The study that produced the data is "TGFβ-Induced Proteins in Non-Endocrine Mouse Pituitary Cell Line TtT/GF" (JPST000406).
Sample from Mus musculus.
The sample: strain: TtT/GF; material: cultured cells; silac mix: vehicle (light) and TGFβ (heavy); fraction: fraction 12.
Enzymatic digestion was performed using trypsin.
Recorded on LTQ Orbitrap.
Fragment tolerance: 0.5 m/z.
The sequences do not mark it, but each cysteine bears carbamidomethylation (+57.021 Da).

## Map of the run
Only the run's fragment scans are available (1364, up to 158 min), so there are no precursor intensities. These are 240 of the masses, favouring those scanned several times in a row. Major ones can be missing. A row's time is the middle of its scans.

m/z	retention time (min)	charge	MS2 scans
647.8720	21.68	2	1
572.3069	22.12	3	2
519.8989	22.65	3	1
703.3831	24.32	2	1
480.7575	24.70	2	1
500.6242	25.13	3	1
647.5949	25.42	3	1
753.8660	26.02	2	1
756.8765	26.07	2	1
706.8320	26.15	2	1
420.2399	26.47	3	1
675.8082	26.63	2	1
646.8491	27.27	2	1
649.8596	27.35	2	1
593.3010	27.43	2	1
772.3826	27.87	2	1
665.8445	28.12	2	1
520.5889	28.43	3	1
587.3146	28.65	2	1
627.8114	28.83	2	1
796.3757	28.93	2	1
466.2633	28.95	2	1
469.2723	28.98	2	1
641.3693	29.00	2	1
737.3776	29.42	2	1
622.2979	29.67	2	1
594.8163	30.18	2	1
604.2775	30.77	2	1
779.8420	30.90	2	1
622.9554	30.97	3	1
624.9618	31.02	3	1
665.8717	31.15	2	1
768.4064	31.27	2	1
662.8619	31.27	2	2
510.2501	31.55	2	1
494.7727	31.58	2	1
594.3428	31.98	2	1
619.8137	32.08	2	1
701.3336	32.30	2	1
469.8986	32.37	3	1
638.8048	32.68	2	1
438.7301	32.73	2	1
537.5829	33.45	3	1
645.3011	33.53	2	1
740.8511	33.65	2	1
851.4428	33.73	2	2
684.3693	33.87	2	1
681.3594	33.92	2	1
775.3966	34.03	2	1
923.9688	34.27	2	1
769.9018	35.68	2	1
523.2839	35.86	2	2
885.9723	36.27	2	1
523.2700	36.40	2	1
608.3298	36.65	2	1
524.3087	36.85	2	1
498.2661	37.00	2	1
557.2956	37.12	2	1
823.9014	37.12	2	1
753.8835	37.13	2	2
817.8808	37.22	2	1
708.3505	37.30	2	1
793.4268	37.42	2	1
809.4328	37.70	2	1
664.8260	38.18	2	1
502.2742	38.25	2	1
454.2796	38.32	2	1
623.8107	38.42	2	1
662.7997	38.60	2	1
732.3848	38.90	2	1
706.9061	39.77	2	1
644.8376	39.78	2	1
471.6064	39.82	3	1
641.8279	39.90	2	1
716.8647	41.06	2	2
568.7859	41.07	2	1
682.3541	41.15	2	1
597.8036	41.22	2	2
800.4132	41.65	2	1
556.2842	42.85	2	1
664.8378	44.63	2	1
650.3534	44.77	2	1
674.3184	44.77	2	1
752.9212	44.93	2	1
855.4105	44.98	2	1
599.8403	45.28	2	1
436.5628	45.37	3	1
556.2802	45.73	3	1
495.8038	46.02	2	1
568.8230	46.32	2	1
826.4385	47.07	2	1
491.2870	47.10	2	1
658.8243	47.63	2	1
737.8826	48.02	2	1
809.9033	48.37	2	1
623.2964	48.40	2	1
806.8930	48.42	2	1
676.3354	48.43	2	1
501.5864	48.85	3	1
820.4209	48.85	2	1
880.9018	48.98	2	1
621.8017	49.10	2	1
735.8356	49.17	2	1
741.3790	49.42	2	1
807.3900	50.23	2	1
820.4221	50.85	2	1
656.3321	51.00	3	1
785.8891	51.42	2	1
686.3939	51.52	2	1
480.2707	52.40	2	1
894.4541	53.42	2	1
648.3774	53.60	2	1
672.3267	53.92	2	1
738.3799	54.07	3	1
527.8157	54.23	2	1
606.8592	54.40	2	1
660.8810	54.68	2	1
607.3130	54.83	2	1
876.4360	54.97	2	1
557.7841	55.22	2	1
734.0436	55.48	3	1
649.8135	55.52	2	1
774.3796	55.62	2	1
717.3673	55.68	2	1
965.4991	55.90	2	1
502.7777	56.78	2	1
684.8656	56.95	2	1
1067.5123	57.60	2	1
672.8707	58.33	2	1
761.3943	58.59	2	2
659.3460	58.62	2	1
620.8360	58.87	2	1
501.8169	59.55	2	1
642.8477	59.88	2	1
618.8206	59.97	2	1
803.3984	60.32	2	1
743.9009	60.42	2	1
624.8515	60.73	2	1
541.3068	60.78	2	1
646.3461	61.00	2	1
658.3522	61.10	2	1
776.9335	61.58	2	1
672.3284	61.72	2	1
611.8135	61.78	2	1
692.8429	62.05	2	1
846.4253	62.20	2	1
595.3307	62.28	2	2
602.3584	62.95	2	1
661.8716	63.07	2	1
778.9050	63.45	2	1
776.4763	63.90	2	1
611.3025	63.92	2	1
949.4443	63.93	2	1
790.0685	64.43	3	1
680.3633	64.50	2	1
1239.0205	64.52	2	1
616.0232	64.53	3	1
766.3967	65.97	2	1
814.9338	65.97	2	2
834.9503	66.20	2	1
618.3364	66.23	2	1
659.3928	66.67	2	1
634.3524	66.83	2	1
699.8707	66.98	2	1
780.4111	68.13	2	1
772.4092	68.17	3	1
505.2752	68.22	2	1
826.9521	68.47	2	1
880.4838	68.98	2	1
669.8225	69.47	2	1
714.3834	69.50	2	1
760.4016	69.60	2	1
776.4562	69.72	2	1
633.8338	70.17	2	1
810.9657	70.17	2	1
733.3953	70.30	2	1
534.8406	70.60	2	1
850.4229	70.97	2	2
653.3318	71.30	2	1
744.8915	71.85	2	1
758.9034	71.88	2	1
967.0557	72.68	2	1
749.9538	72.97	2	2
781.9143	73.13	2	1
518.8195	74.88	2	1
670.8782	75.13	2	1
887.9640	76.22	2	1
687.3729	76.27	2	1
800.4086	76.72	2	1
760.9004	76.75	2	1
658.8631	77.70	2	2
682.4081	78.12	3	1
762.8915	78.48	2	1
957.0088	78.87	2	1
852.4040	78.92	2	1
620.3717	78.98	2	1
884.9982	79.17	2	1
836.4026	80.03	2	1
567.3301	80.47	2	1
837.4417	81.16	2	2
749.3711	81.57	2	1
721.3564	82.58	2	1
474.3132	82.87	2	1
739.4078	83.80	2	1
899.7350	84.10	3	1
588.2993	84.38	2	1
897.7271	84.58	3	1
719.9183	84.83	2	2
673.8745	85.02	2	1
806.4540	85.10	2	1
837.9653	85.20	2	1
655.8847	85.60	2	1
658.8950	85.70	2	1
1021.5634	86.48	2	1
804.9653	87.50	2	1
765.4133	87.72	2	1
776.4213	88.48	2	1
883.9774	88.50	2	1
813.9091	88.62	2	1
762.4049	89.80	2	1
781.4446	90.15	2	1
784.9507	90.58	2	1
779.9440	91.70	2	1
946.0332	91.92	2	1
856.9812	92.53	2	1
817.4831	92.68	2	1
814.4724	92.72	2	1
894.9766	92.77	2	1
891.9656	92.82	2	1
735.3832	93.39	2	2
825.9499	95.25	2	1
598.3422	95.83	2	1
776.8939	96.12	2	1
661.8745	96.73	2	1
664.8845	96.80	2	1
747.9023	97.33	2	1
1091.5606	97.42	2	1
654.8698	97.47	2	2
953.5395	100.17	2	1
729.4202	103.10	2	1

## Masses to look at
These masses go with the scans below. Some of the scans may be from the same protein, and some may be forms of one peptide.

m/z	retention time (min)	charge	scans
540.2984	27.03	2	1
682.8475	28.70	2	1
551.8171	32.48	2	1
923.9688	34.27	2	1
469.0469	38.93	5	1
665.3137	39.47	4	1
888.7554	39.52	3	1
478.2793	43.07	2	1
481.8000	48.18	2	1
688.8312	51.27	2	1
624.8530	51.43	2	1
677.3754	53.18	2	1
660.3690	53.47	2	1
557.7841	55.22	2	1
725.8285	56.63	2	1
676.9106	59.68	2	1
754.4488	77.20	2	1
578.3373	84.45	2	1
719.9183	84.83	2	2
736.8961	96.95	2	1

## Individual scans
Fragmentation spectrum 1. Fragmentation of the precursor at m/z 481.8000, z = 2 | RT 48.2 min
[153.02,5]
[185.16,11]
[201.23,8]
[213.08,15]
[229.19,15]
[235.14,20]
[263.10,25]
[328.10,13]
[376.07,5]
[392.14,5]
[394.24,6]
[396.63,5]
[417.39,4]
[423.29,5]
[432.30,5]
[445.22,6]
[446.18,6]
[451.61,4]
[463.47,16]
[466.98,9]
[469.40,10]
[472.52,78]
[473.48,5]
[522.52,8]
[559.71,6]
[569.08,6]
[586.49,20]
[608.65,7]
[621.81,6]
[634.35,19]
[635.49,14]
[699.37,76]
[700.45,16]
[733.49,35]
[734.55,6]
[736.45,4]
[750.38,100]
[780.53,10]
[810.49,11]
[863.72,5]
Candidates:
- VLDLQQIK(+6), probability 0.99
Source protein: 26S proteasome non-ATPase regulatory subunit 13 (Psmd13, Q9WVJ2)
Labelled peaks: [(153.02, "y1"), (185.16, "a2"), (213.08, "b2"), (328.10, "b3"), (394.24, "y3"), (432.30, "y7++"), (472.52, "parent-H2O++"), (750.38, "y6"), (810.49, "b7")]

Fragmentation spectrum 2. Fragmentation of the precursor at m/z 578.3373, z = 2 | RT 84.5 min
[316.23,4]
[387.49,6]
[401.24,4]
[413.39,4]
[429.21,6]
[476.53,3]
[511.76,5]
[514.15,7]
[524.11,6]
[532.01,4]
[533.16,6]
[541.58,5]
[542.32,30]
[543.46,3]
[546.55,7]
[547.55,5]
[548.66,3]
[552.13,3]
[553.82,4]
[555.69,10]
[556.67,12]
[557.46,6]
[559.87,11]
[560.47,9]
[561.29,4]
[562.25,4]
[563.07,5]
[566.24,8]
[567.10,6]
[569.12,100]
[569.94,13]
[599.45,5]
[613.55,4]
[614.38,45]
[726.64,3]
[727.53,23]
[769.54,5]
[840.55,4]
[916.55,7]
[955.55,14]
Candidates:
- VTDLLGGLFSK(+6), probability 0.99
Source protein: Mitochondrial import inner membrane translocase subunit TIM44 (Timm44, O35857)
Labelled peaks: [(316.23, "b3"), (401.24, "a4"), (429.21, "b4"), (542.32, "b5"), (543.46, "b5 isotope"), (569.12, "parent-H2O++"), (599.45, "b6"), (614.38, "y6"), (727.53, "y7"), (769.54, "b8"), (840.55, "y8"), (916.55, "b9"), (955.55, "y9")]

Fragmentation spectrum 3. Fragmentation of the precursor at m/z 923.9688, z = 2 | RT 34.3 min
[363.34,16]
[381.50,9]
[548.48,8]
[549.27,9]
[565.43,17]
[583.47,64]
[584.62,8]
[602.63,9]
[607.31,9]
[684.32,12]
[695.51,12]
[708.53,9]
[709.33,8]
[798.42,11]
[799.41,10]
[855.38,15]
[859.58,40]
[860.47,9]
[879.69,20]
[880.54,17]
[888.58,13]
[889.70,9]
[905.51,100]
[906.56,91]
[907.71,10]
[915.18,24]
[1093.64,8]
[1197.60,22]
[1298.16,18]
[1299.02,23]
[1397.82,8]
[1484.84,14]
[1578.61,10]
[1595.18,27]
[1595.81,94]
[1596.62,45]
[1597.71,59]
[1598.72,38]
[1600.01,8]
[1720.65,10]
Candidates:
- HNPTVTGQQEQTYLPK(+6), probability 0.90
Source protein: La-related protein 4 (Larp4, Q8BWW4)
Labelled peaks: [(363.34, "y3"), (549.27, "b5"), (798.42, "y14++"), (855.38, "y15++"), (915.18, "parent-H2O++"), (1197.60, "y10"), (1397.82, "y12"), (1484.84, "b13"), (1595.81, "y14"), (1596.62, "y14 isotope"), (1597.71, "b14"), (1598.72, "b14 isotope")]

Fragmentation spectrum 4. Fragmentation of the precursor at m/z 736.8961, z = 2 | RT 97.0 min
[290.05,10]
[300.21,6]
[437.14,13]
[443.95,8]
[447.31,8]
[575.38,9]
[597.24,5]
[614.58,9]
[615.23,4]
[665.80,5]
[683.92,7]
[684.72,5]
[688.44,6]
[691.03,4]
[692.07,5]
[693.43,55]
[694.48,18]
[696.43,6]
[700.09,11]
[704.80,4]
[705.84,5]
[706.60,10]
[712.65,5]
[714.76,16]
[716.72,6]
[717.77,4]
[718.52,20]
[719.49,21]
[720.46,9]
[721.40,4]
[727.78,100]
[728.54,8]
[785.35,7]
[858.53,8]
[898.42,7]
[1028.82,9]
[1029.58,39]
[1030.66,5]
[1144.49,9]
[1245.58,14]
Candidates:
- LNTDPMLLQFFK(+6), probability 0.99
Source protein: Ubiquitin carboxyl-terminal hydrolase 7 (Usp7, Q6A4J8)
Labelled peaks: [(300.21, "y2"), (443.95, "b4"), (447.31, "y3"), (575.38, "y4"), (614.58, "y10-H2O++"), (688.44, "y5"), (727.78, "parent-H2O++"), (785.35, "b7"), (898.42, "b8"), (1029.58, "y8"), (1030.66, "y8 isotope"), (1144.49, "y9"), (1245.58, "y10")]

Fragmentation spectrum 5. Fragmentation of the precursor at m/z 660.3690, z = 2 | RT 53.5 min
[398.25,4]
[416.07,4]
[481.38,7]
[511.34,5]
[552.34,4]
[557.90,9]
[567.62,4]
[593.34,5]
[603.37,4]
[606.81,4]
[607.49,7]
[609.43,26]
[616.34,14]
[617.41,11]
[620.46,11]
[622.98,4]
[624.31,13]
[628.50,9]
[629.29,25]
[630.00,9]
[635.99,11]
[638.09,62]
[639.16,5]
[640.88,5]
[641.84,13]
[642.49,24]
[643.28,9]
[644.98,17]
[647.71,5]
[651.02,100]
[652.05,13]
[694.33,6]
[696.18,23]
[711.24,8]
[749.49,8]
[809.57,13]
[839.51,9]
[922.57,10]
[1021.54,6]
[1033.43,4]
Candidates:
- ANLVLLSGANEGR(+6), probability 0.99
Source protein: Nardilysin (Nrdc, Q8BHG1)
Labelled peaks: [(398.25, "b4"), (481.38, "y4"), (511.34, "b5"), (552.34, "y5"), (607.49, "b6-NH3"), (609.43, "y6"), (624.31, "b6"), (651.02, "parent-H2O++"), (694.33, "b7-NH3"), (696.18, "y7"), (711.24, "b7"), (809.57, "y8"), (839.51, "b9"), (922.57, "y9"), (1021.54, "y10")]

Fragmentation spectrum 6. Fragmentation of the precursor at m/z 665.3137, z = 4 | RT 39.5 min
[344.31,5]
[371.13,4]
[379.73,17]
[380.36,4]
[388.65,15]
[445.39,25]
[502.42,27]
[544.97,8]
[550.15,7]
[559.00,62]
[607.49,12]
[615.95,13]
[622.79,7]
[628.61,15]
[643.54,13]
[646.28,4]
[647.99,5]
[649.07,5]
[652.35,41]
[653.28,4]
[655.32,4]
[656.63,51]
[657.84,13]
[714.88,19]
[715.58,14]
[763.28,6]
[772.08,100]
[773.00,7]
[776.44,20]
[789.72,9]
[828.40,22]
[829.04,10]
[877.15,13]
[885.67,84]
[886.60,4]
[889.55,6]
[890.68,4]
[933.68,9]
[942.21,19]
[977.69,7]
Candidates:
- HHNQSTAINLNNPESQSMHLETR, probability 0.90
Source protein: Eukaryotic translation initiation factor 3 subunit A (Eif3a, P23116)
Labelled peaks: [(371.13, "b3-H2O"), (388.65, "b7++"), (445.39, "b8++"), (502.42, "b9++"), (544.97, "y9++"), (559.00, "b10++"), (615.95, "b11++"), (628.61, "y16+++"), (652.35, "y17+++"), (655.32, "y5"), (714.88, "y12++ or y19+++"), (772.08, "y13++"), (776.44, "b7"), (828.40, "y14++"), (885.67, "y15++"), (889.55, "b8"), (942.21, "y16++"), (977.69, "y17++")]

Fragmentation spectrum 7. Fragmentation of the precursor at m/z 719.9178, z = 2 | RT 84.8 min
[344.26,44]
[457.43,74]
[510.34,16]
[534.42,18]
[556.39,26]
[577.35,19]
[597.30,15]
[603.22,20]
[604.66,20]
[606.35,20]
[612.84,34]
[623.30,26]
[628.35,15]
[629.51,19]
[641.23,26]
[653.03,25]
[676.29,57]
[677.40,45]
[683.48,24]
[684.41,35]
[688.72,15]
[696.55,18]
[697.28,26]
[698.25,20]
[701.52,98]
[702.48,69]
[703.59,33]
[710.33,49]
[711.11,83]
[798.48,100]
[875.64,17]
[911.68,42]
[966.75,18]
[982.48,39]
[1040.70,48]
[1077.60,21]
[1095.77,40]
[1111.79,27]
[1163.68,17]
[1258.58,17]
Candidates:
- LTLAELNQVLYR(+6), probability 0.99
Source protein: Glycogen debranching enzyme (Agl, F8VPN4)
Labelled peaks: [(344.26, "y2"), (457.43, "y3"), (510.34, "b5-H2O"), (556.39, "y4"), (612.84, "y10++"), (623.30, "b6-H2O"), (641.23, "b6"), (684.41, "y5"), (711.11, "parent-H2O++"), (798.48, "y6"), (911.68, "y7"), (982.48, "b9"), (1040.70, "y8"), (1077.60, "b10-H2O"), (1095.77, "b10"), (1111.79, "y9"), (1258.58, "b11")]

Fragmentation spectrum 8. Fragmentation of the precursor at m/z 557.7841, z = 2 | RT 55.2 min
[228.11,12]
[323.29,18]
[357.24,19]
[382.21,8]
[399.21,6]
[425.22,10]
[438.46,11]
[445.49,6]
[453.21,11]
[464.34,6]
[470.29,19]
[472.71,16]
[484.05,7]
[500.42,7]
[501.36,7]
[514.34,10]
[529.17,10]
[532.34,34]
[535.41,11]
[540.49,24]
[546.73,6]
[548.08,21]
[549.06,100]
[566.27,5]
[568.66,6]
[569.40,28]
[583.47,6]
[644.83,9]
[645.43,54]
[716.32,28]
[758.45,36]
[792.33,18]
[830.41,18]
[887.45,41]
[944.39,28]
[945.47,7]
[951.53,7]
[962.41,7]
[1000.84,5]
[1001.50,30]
Candidates:
- IGNNFMDGLK(+6), probability 0.99
Source protein: Calponin-1 (Cnn1, Q08091)
Labelled peaks: [(323.29, "y3"), (382.21, "b4-NH3"), (399.21, "b4"), (438.46, "y4"), (472.71, "y8++"), (501.36, "y9++"), (529.17, "b5-NH3"), (549.06, "parent-H2O++"), (569.40, "y5"), (716.32, "y6"), (792.33, "b7"), (830.41, "y7"), (944.39, "y8 or b9-H2O"), (962.41, "b9"), (1001.50, "y9")]

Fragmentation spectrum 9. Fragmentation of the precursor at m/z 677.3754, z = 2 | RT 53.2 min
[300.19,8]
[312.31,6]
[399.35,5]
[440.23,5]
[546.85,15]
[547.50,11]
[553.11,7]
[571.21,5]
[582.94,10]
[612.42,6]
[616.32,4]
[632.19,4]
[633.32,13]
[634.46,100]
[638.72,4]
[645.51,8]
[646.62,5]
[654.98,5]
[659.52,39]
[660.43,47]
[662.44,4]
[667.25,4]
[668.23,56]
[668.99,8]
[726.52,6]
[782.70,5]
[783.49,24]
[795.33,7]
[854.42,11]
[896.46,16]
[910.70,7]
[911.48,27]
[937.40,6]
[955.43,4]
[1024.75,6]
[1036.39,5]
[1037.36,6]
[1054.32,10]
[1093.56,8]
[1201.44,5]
Candidates:
- ISELGAGNGGVVFK(+6), probability 0.99
Source protein: Dual specificity mitogen-activated protein kinase kinase 1 (Map2k1, P31938)
Labelled peaks: [(300.19, "y2"), (312.31, "b3-H2O"), (399.35, "y3"), (571.21, "b6"), (612.42, "y6"), (668.23, "parent-H2O++"), (726.52, "y7"), (783.49, "y8"), (854.42, "y9"), (911.48, "y10"), (937.40, "b11-H2O"), (955.43, "b11"), (1024.75, "y11"), (1054.32, "b12"), (1201.44, "b13")]

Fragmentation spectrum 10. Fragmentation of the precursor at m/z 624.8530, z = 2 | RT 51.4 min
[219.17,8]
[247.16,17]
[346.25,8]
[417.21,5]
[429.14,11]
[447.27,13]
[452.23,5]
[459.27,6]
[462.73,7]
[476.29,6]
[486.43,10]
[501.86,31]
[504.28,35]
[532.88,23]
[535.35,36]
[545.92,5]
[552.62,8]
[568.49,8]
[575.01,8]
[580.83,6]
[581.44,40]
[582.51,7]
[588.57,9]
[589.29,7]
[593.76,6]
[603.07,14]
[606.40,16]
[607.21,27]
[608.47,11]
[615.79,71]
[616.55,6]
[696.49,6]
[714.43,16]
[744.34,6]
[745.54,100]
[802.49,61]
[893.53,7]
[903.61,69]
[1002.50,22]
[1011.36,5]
Candidates:
- VFVTGPLPAEGR(+6), probability 0.99
Source protein: Glyoxylate reductase/hydroxypyruvate reductase (Grhpr, Q91Z53)
Labelled peaks: [(219.17, "a2"), (247.16, "b2"), (346.25, "b3"), (429.14, "b4-H2O"), (447.27, "b4"), (452.23, "y9++"), (476.29, "a5"), (486.43, "b5-H2O"), (501.86, "y10++"), (504.28, "b5"), (535.35, "y5"), (615.79, "parent-H2O++"), (696.49, "b7-H2O"), (714.43, "b7"), (745.54, "y7"), (802.49, "y8"), (903.61, "y9"), (1002.50, "y10")]

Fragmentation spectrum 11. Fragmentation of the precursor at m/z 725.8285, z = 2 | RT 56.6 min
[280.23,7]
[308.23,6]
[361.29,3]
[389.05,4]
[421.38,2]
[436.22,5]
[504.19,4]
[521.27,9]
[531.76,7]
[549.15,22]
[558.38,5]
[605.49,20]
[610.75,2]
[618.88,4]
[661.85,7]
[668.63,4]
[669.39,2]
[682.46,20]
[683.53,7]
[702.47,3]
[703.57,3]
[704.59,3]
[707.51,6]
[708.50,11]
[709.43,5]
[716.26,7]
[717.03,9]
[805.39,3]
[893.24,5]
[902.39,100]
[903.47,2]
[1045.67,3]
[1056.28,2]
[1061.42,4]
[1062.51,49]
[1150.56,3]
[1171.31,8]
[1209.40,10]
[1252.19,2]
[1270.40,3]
Candidates:
- GAIFCPSCYDVR(+6), probability 0.99
Source protein: PDZ and LIM domain protein 7 (Pdlim7, Q3TJD7)
Labelled peaks: [(280.23, "y2"), (361.29, "a4"), (389.05, "b4"), (521.27, "a5"), (531.76, "y8++"), (549.15, "b5"), (558.38, "y4"), (605.49, "y9++"), (661.85, "y10++"), (717.03, "parent-H2O++"), (805.39, "y6"), (893.24, "b8"), (902.39, "y7"), (903.47, "y7 isotope"), (1056.28, "b9"), (1062.51, "y8"), (1171.31, "b10"), (1209.40, "y9"), (1270.40, "b11")]

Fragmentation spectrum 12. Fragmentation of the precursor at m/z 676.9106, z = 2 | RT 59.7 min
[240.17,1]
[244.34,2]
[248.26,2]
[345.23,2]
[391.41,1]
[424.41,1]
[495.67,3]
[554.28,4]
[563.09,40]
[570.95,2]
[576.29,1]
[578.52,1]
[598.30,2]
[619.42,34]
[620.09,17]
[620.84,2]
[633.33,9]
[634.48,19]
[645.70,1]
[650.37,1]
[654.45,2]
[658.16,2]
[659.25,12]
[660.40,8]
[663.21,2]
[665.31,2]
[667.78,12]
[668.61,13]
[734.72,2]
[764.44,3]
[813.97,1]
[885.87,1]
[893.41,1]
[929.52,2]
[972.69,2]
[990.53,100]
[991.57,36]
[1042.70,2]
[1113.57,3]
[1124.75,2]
Candidates:
- DLK(+6)PENLLLASK(+6), probability 0.99
Source protein: Calcium/calmodulin-dependent protein kinase type II subunit delta (Camk2d, Q6PHZ2) (or a close relative)
Labelled peaks: [(345.23, "b3-H2O"), (495.67, "y9++"), (563.09, "y10++"), (619.42, "y11++"), (633.33, "y6-NH3"), (667.78, "parent-H2O++"), (764.44, "y7"), (929.52, "b8"), (990.53, "y9"), (991.57, "y9 isotope"), (1113.57, "b10")]

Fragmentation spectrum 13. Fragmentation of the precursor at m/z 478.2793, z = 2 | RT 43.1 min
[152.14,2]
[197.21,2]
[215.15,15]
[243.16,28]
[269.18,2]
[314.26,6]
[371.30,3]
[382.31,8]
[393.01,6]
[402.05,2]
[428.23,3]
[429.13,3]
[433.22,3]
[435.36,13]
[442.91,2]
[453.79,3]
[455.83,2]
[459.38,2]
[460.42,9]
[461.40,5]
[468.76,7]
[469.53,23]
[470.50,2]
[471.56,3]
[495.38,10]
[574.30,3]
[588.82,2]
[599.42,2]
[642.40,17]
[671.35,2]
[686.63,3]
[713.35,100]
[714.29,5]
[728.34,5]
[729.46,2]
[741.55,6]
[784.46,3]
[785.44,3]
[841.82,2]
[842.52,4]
Candidates:
- LEAFLTQK(+6), probability 0.99
Source protein: Dual specificity mitogen-activated protein kinase kinase 1 (Map2k1, P31938) (or a close relative)
Labelled peaks: [(215.15, "a2"), (243.16, "b2"), (314.26, "b3"), (382.31, "y3"), (469.53, "parent-H2O++"), (495.38, "y4"), (574.30, "b5"), (642.40, "y5"), (713.35, "y6"), (714.29, "y6 isotope"), (785.44, "b7-H2O"), (842.52, "y7")]

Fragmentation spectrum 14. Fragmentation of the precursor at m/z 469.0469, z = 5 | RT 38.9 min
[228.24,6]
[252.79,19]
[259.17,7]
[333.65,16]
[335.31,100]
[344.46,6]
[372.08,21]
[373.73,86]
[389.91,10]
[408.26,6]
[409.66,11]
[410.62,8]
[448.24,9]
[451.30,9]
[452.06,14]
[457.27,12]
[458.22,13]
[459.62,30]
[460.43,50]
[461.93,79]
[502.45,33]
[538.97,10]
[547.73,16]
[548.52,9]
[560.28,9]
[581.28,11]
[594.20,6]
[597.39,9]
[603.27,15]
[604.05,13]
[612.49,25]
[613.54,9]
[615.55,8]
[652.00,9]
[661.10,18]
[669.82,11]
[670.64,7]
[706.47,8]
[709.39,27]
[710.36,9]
Candidates:
- HLEHSTIIYEDPQHHPLLR(+6), probability 0.60
Source protein: DDB1- and CUL4-associated factor 7 (Dcaf7, P61963), if the peptide is right
Labelled peaks: [(252.79, "y4++"), (259.17, "b4++"), (373.73, "y9+++"), (389.91, "y6++"), (409.66, "b7++"), (502.45, "y8++"), (538.97, "b9-H2O++"), (547.73, "b9++"), (560.28, "y9++"), (612.49, "b10++"), (615.55, "y10-H2O++"), (669.82, "b11++"), (709.39, "b12-H2O++")]

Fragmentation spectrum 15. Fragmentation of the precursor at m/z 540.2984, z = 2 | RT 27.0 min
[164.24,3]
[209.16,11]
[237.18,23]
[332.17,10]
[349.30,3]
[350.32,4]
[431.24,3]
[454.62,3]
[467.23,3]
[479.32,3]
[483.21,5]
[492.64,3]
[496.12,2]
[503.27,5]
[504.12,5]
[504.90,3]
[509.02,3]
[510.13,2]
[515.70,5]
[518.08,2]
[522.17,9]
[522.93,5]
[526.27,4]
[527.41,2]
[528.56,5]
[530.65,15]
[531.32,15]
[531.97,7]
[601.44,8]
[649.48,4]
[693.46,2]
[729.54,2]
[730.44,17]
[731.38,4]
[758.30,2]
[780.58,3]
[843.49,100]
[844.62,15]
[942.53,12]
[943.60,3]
Candidates:
- HVIEAVYSR(+6), probability 0.99
Source protein: Protein phosphatase 1B (Ppm1b, P36993)
Labelled peaks: [(164.24, "y1-NH3"), (209.16, "a2"), (237.18, "b2"), (332.17, "b3-H2O"), (350.32, "b3"), (431.24, "y3"), (479.32, "b4"), (531.32, "parent-H2O++"), (601.44, "y5"), (649.48, "b6"), (730.44, "y6"), (731.38, "y6 isotope"), (843.49, "y7"), (844.62, "y7 isotope"), (942.53, "y8"), (943.60, "y8 isotope")]

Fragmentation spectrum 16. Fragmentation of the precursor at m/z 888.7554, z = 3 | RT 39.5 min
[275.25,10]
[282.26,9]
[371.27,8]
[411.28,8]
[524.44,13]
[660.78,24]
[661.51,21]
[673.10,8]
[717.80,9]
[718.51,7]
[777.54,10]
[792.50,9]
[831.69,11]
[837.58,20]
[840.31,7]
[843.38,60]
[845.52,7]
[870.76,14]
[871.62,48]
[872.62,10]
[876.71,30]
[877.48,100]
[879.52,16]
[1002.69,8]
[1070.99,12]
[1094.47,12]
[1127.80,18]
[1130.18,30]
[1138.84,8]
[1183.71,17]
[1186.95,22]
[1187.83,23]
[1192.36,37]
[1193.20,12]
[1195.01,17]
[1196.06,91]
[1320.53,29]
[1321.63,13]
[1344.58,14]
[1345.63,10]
Candidates:
- HHNQSTAINLNNPESQSMHLETR(+6), probability 0.99
Source protein: Eukaryotic translation initiation factor 3 subunit A (Eif3a, P23116)
Labelled peaks: [(275.25, "b2"), (282.26, "y2"), (371.27, "b3-H2O"), (411.28, "y3"), (524.44, "y4"), (660.78, "y11++"), (661.51, "y5"), (673.10, "b12++"), (717.80, "y12++"), (792.50, "y6"), (831.69, "y14++"), (843.38, "y22+++"), (871.62, "b8-H2O"), (872.62, "b8-H2O isotope"), (879.52, "y7"), (1002.69, "b18++"), (1070.99, "b19++"), (1094.47, "y9"), (1127.80, "b20++"), (1138.84, "y20++"), (1192.36, "b21++"), (1196.06, "y21++"), (1320.53, "y11"), (1321.63, "y11 isotope"), (1344.58, "b12"), (1345.63, "b12 isotope")]

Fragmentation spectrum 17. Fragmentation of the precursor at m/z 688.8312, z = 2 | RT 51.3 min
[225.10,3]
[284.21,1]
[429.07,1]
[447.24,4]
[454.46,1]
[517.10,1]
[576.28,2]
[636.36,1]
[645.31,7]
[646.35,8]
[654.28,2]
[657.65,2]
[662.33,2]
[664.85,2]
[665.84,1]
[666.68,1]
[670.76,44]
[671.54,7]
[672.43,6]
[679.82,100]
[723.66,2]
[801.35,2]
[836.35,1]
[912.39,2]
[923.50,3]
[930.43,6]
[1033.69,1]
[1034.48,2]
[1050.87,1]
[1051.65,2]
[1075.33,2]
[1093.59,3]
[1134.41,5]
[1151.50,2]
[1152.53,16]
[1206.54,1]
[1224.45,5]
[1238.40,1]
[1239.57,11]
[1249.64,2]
Candidates:
- HSTQSLFEYMK(+6), probability 0.99
Source protein: Tubulin-specific chaperone D (Tbcd, Q8BYA0)
Labelled peaks: [(225.10, "b2"), (284.21, "y2"), (447.24, "y3"), (576.28, "y4"), (636.36, "b6-H2O"), (654.28, "b6"), (679.82, "parent-H2O++"), (801.35, "b7"), (912.39, "b8-H2O"), (923.50, "y7"), (930.43, "b8"), (1051.65, "y8"), (1093.59, "b9"), (1152.53, "y9"), (1206.54, "b10-H2O"), (1224.45, "b10"), (1239.57, "y10")]

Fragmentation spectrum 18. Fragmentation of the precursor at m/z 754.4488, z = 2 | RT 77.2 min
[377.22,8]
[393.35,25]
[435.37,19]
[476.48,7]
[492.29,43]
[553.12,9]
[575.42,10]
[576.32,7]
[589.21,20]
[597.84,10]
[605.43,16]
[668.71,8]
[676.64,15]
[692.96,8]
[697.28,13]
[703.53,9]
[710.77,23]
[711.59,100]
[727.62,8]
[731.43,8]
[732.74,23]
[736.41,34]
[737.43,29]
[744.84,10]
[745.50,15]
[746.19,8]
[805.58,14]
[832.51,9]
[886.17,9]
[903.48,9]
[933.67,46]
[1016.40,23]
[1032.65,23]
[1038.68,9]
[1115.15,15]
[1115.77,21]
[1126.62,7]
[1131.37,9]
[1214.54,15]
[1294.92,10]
Candidates:
- VNYVVQEAIVVIR(+6), probability 0.99
Source protein: AP-2 complex subunit beta (Ap2b1, Q9DBG3)
Labelled peaks: [(377.22, "b3"), (393.35, "y3"), (476.48, "b4"), (492.29, "y4"), (575.42, "b5"), (605.43, "y5"), (676.64, "y6"), (703.53, "b6"), (745.50, "parent-H2O++"), (805.58, "y7"), (832.51, "b7"), (903.48, "b8"), (933.67, "y8"), (1016.40, "b9"), (1032.65, "y9"), (1115.77, "b10"), (1214.54, "b11"), (1294.92, "y11")]

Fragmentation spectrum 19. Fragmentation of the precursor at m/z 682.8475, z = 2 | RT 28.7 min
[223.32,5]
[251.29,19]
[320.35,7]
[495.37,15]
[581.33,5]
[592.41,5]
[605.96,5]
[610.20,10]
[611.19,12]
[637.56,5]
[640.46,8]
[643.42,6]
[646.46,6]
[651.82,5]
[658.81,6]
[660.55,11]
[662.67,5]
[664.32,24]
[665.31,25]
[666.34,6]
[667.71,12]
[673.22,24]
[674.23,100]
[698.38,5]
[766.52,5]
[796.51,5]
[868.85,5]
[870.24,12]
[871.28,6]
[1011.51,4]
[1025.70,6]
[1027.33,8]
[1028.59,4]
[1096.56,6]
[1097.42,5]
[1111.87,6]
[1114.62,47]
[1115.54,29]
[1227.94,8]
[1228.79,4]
Candidates:
- HLSCTVGDLQTK(+6), probability 0.99
Source protein: RUN and FYVE domain-containing protein 1 (Rufy1, Q8BIJ7)
Labelled peaks: [(223.32, "a2"), (251.29, "b2"), (320.35, "b3-H2O"), (495.37, "y4"), (581.33, "b5-H2O"), (592.41, "y5-H2O"), (610.20, "y5"), (667.71, "y6"), (674.23, "parent-H2O++"), (698.38, "b6"), (766.52, "y7"), (870.24, "b8"), (871.28, "b8 isotope"), (1096.56, "y10-H2O"), (1097.42, "y10-H2O isotope"), (1114.62, "y10"), (1115.54, "y10 isotope")]

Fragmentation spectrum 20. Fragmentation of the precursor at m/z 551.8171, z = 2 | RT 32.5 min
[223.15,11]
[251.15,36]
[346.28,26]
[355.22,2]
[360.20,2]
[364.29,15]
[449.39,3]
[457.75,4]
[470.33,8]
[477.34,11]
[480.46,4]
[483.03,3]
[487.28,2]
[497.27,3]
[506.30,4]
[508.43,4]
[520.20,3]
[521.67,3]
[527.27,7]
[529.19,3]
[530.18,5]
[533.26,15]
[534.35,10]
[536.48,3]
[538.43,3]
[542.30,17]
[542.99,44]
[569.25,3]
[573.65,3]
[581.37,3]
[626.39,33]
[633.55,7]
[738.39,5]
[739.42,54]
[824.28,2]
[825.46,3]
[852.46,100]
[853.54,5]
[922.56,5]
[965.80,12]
Candidates:
- HLIIGVSSDR(+6), probability 0.99
Source protein: ATP synthase F(1) complex subunit gamma, mitochondrial (Atp5f1c, Q91VR2)
Labelled peaks: [(223.15, "a2"), (251.15, "b2"), (346.28, "b3-H2O"), (364.29, "b3"), (449.39, "a4"), (470.33, "y4"), (477.34, "b4"), (542.99, "parent-H2O++"), (569.25, "y5"), (626.39, "y6"), (633.55, "b6"), (739.42, "y7"), (852.46, "y8"), (853.54, "y8 isotope"), (922.56, "b9"), (965.80, "y9")]

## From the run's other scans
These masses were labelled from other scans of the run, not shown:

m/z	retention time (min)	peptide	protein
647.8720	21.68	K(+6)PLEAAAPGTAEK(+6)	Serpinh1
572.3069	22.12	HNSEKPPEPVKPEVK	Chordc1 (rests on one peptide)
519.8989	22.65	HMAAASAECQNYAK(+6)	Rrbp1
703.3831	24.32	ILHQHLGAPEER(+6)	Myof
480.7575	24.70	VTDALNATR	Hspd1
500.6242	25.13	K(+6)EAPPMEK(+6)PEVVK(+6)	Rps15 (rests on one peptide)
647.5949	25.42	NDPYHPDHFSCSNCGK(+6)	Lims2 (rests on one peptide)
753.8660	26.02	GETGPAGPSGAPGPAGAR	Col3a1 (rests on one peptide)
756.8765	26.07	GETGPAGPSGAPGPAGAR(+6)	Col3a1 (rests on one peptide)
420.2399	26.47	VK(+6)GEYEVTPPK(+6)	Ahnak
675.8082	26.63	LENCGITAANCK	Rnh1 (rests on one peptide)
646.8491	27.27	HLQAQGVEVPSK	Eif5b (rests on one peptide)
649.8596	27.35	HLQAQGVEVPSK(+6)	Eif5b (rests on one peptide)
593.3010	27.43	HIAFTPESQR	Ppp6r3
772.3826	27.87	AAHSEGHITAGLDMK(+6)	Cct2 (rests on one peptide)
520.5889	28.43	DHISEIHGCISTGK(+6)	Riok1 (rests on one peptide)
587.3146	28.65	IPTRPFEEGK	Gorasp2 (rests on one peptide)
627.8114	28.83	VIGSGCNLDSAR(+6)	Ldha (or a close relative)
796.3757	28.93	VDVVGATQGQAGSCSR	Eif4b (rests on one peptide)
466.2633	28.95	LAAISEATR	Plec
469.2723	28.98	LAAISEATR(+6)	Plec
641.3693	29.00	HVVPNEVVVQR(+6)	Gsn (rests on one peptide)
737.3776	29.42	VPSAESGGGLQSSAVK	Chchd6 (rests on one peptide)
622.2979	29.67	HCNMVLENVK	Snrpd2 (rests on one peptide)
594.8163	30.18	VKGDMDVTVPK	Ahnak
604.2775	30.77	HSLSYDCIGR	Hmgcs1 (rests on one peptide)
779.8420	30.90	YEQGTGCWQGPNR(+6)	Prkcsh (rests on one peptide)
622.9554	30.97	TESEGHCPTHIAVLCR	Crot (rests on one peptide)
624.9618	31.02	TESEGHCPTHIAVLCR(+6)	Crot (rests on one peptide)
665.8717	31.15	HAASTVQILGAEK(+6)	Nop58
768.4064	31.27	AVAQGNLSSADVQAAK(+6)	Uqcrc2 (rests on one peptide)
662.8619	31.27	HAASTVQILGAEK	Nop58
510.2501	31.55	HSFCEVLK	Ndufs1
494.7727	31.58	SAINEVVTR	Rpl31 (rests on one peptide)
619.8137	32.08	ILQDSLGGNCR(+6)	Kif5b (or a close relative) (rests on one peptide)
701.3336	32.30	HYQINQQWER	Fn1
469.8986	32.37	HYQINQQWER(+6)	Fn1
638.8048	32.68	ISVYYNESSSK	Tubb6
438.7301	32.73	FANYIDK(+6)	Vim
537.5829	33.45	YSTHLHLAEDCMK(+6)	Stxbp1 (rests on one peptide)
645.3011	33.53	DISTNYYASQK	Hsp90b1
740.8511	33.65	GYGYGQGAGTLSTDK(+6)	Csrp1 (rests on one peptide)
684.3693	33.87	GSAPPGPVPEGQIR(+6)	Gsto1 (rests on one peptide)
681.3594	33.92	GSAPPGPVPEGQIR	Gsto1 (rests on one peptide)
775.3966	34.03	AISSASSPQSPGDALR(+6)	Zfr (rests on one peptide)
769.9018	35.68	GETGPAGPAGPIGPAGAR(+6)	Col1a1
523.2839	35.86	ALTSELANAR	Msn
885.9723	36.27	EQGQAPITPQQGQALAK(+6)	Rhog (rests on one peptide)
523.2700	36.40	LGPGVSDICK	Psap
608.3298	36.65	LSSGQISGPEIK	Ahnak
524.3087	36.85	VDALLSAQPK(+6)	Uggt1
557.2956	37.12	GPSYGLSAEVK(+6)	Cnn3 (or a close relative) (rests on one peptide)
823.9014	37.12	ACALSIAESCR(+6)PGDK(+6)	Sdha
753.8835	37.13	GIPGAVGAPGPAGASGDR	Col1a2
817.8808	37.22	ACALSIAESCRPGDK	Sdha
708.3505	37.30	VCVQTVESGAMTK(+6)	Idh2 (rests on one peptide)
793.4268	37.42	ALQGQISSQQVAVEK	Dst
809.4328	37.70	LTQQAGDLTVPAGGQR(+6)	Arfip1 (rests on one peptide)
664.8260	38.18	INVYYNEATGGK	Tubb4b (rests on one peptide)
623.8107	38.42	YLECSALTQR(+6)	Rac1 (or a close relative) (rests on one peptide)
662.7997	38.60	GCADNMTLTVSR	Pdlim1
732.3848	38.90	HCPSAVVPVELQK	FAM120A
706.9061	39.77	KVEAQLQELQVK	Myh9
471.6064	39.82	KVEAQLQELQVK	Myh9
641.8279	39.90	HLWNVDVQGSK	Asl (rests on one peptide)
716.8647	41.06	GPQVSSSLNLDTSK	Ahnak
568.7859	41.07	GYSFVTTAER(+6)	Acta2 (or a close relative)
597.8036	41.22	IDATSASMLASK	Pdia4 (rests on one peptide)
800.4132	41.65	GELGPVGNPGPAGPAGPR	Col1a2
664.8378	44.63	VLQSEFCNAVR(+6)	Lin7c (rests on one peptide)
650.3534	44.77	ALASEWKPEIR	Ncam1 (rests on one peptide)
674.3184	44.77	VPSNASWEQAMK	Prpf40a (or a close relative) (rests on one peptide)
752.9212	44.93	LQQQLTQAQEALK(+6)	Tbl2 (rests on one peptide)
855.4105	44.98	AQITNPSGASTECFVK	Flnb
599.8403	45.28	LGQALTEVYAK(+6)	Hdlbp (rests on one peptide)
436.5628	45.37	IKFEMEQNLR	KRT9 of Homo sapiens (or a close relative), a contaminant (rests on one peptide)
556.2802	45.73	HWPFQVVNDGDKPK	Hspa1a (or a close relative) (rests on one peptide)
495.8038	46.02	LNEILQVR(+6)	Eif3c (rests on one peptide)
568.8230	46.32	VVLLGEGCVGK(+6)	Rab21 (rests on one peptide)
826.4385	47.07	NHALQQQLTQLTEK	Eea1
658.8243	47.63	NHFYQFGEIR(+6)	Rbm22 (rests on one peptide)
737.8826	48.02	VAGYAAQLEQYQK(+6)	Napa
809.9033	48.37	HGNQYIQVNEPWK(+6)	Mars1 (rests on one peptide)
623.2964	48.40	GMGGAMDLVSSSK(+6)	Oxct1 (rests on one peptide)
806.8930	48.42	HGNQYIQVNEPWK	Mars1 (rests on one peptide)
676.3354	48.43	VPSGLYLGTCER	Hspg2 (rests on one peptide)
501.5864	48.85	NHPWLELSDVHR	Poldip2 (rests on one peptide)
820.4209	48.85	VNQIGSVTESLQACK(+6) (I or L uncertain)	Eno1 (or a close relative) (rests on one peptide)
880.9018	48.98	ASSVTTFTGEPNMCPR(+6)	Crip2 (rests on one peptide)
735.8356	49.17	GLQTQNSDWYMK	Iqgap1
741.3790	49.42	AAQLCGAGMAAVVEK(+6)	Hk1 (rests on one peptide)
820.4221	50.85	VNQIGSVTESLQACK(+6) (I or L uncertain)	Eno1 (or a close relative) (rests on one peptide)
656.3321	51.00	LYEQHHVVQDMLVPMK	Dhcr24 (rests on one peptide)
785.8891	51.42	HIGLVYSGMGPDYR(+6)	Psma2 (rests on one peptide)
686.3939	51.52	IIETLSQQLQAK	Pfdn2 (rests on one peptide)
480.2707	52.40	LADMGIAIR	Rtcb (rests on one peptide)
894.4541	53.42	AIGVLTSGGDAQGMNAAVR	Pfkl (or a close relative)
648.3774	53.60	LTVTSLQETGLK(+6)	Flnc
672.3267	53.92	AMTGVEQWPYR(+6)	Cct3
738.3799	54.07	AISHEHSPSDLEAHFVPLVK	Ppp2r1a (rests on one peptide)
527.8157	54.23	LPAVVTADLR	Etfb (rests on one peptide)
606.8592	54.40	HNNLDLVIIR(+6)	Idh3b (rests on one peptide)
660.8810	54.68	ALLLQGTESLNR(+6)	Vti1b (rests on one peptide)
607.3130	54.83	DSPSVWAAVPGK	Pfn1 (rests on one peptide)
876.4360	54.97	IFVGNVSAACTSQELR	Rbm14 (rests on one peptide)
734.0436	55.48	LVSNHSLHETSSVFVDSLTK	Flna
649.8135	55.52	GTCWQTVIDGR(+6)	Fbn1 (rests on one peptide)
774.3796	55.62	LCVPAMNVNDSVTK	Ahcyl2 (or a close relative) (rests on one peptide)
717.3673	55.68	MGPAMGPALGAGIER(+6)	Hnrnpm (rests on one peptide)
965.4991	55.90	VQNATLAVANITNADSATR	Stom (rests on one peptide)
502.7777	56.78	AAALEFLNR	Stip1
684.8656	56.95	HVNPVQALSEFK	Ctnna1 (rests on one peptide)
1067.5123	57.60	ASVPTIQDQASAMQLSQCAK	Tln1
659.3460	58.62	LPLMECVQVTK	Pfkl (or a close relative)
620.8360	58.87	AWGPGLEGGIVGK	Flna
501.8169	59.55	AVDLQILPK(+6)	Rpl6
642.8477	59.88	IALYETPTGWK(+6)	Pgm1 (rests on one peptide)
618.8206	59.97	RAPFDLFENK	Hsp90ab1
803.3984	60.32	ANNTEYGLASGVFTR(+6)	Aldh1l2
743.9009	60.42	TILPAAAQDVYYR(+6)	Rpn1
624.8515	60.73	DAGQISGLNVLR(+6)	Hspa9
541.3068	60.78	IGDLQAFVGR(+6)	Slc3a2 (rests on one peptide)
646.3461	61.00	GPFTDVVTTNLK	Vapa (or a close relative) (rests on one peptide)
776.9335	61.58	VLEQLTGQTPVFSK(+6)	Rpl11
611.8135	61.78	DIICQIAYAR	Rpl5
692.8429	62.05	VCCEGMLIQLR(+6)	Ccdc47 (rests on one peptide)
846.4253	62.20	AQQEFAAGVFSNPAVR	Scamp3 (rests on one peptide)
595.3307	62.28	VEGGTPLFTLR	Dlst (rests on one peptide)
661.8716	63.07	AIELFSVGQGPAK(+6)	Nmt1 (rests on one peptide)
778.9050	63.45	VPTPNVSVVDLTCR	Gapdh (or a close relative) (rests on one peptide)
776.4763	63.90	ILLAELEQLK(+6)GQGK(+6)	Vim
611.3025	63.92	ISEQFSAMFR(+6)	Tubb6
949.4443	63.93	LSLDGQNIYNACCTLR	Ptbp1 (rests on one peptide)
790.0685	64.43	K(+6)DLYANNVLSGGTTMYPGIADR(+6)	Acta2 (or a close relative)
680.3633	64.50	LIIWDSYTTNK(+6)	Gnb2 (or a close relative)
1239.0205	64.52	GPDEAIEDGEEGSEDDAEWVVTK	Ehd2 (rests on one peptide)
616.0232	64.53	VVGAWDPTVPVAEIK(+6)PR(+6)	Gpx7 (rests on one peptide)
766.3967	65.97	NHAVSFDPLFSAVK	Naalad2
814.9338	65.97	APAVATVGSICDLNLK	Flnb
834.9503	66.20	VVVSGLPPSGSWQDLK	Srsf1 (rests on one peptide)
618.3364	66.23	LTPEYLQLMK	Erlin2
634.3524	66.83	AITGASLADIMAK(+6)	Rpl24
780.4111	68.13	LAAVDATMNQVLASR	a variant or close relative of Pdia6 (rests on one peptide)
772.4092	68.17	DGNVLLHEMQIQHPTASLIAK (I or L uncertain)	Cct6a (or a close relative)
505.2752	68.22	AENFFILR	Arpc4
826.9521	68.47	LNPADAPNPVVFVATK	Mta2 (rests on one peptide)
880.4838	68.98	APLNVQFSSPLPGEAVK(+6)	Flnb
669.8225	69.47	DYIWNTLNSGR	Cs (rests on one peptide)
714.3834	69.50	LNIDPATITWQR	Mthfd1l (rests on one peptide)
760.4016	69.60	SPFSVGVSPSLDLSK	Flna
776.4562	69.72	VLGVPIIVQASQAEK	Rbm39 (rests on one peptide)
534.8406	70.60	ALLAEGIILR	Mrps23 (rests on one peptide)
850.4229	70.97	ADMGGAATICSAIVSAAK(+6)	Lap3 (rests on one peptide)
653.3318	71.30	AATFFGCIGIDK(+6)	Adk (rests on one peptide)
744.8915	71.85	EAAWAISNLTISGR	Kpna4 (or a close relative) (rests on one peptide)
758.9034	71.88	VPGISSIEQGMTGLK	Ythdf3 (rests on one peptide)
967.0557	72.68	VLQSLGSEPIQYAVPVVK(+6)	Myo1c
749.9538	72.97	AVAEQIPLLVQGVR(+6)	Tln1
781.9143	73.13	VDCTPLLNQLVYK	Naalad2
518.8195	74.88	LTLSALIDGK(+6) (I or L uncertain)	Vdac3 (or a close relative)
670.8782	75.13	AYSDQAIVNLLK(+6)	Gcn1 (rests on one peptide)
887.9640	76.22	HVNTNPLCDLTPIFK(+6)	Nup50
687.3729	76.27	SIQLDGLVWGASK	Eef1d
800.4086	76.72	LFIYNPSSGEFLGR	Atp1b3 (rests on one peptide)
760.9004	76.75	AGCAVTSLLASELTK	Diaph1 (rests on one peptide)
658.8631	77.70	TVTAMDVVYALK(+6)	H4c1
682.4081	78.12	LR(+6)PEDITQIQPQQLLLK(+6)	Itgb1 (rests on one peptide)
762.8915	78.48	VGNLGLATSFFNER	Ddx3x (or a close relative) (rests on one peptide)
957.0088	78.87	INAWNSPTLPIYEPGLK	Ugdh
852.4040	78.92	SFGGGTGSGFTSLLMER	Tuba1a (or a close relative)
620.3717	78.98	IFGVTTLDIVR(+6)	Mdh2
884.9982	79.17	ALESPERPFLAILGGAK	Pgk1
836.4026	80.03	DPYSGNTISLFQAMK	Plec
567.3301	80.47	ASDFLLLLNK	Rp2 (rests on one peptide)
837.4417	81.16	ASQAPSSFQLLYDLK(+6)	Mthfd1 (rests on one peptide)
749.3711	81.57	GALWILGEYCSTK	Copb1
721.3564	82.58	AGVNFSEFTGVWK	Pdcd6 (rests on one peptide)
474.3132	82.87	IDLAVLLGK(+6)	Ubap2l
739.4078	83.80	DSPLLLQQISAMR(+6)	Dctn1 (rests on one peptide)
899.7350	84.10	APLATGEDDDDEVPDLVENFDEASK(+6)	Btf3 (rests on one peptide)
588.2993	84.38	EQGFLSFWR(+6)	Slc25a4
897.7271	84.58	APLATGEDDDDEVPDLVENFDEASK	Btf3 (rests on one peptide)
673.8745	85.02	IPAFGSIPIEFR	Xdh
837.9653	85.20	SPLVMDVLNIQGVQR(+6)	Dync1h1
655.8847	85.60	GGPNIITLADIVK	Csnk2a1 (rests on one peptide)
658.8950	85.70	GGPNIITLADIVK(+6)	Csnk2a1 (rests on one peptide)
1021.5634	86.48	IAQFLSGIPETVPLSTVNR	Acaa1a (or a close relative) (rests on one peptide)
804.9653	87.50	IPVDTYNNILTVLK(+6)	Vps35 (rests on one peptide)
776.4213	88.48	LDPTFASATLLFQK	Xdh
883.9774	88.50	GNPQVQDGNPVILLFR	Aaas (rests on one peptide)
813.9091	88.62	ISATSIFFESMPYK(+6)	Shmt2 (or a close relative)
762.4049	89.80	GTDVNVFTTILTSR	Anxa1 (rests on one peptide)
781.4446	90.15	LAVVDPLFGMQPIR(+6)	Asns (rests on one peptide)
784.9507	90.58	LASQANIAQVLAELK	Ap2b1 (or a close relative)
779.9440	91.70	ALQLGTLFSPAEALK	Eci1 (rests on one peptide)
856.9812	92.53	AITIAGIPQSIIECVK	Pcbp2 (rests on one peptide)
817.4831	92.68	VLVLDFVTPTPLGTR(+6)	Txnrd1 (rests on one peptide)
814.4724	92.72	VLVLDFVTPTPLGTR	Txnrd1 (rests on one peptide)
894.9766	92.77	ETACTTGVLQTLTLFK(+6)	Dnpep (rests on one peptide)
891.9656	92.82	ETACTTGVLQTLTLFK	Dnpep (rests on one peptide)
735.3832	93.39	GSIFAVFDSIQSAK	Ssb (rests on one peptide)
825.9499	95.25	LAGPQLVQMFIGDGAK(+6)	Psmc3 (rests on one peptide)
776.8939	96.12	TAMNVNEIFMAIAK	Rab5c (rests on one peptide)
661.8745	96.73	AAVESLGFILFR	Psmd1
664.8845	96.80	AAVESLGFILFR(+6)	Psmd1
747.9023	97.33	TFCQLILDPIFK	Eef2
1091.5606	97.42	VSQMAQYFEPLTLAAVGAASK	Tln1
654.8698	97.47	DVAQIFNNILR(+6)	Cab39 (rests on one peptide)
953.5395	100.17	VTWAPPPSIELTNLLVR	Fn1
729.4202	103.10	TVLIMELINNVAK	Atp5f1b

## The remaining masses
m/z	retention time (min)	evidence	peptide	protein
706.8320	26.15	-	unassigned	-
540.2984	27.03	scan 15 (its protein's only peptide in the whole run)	HVIEAVYSR(+6)	Ppm1b (rests on one peptide)
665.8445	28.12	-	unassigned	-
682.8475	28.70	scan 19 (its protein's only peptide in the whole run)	HLSCTVGDLQTK(+6)	Rufy1 (rests on one peptide)
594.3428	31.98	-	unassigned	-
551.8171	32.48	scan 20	HLIIGVSSDR(+6)	Atp5f1c
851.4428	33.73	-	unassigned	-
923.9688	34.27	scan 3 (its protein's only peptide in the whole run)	HNPTVTGQQEQTYLPK(+6)	Larp4 (rests on one peptide)
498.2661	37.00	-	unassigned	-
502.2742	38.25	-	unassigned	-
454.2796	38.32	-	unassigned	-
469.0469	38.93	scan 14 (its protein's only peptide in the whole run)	HLEHSTIIYEDPQHHPLLR(+6) (uncertain)	Dcaf7, if the peptide is right (rests on one peptide)
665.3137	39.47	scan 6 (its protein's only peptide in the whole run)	HHNQSTAINLNNPESQSMHLETR	Eif3a (rests on one peptide)
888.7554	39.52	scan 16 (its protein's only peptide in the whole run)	HHNQSTAINLNNPESQSMHLETR(+6)	Eif3a (rests on one peptide)
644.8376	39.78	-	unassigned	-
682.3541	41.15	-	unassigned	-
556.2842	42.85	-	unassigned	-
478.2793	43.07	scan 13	LEAFLTQK(+6)	Map2k1 (or a close relative)
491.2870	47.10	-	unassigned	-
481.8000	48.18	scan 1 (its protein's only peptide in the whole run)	VLDLQQIK(+6)	Psmd13 (rests on one peptide)
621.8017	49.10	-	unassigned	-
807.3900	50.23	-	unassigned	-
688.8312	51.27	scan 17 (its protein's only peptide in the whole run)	HSTQSLFEYMK(+6)	Tbcd (rests on one peptide)
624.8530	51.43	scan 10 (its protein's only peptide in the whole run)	VFVTGPLPAEGR(+6)	Grhpr (rests on one peptide)
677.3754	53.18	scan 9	ISELGAGNGGVVFK(+6)	Map2k1
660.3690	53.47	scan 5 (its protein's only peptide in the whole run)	ANLVLLSGANEGR(+6)	Nrdc (rests on one peptide)
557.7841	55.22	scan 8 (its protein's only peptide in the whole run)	IGNNFMDGLK(+6)	Cnn1 (rests on one peptide)
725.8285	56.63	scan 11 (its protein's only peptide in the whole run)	GAIFCPSCYDVR(+6)	Pdlim7 (rests on one peptide)
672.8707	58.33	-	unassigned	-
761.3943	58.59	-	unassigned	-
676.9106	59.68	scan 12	DLK(+6)PENLLLASK(+6)	Camk2d (or a close relative)
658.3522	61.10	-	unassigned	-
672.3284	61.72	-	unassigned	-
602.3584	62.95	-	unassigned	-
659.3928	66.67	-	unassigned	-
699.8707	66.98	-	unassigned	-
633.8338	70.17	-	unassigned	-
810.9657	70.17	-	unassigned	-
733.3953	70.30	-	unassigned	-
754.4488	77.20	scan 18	VNYVVQEAIVVIR(+6)	Ap2b1
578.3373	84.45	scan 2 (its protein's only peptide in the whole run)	VTDLLGGLFSK(+6)	Timm44 (rests on one peptide)
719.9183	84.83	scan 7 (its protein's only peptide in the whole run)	LTLAELNQVLYR(+6)	Agl (rests on one peptide)
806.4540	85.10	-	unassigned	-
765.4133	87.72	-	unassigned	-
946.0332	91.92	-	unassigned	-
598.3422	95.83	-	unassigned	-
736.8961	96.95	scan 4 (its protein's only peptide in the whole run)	LNTDPMLLQFFK(+6)	Usp7 (rests on one peptide)

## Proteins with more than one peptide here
- Scans 9 and 13: 2 peptides of Dual specificity mitogen-activated protein kinase kinase 1 (Map2k1, P31938). These scans cover residues 50-57 and 71-84 of its 393 residues. 1 of the peptides could also come from a close relative.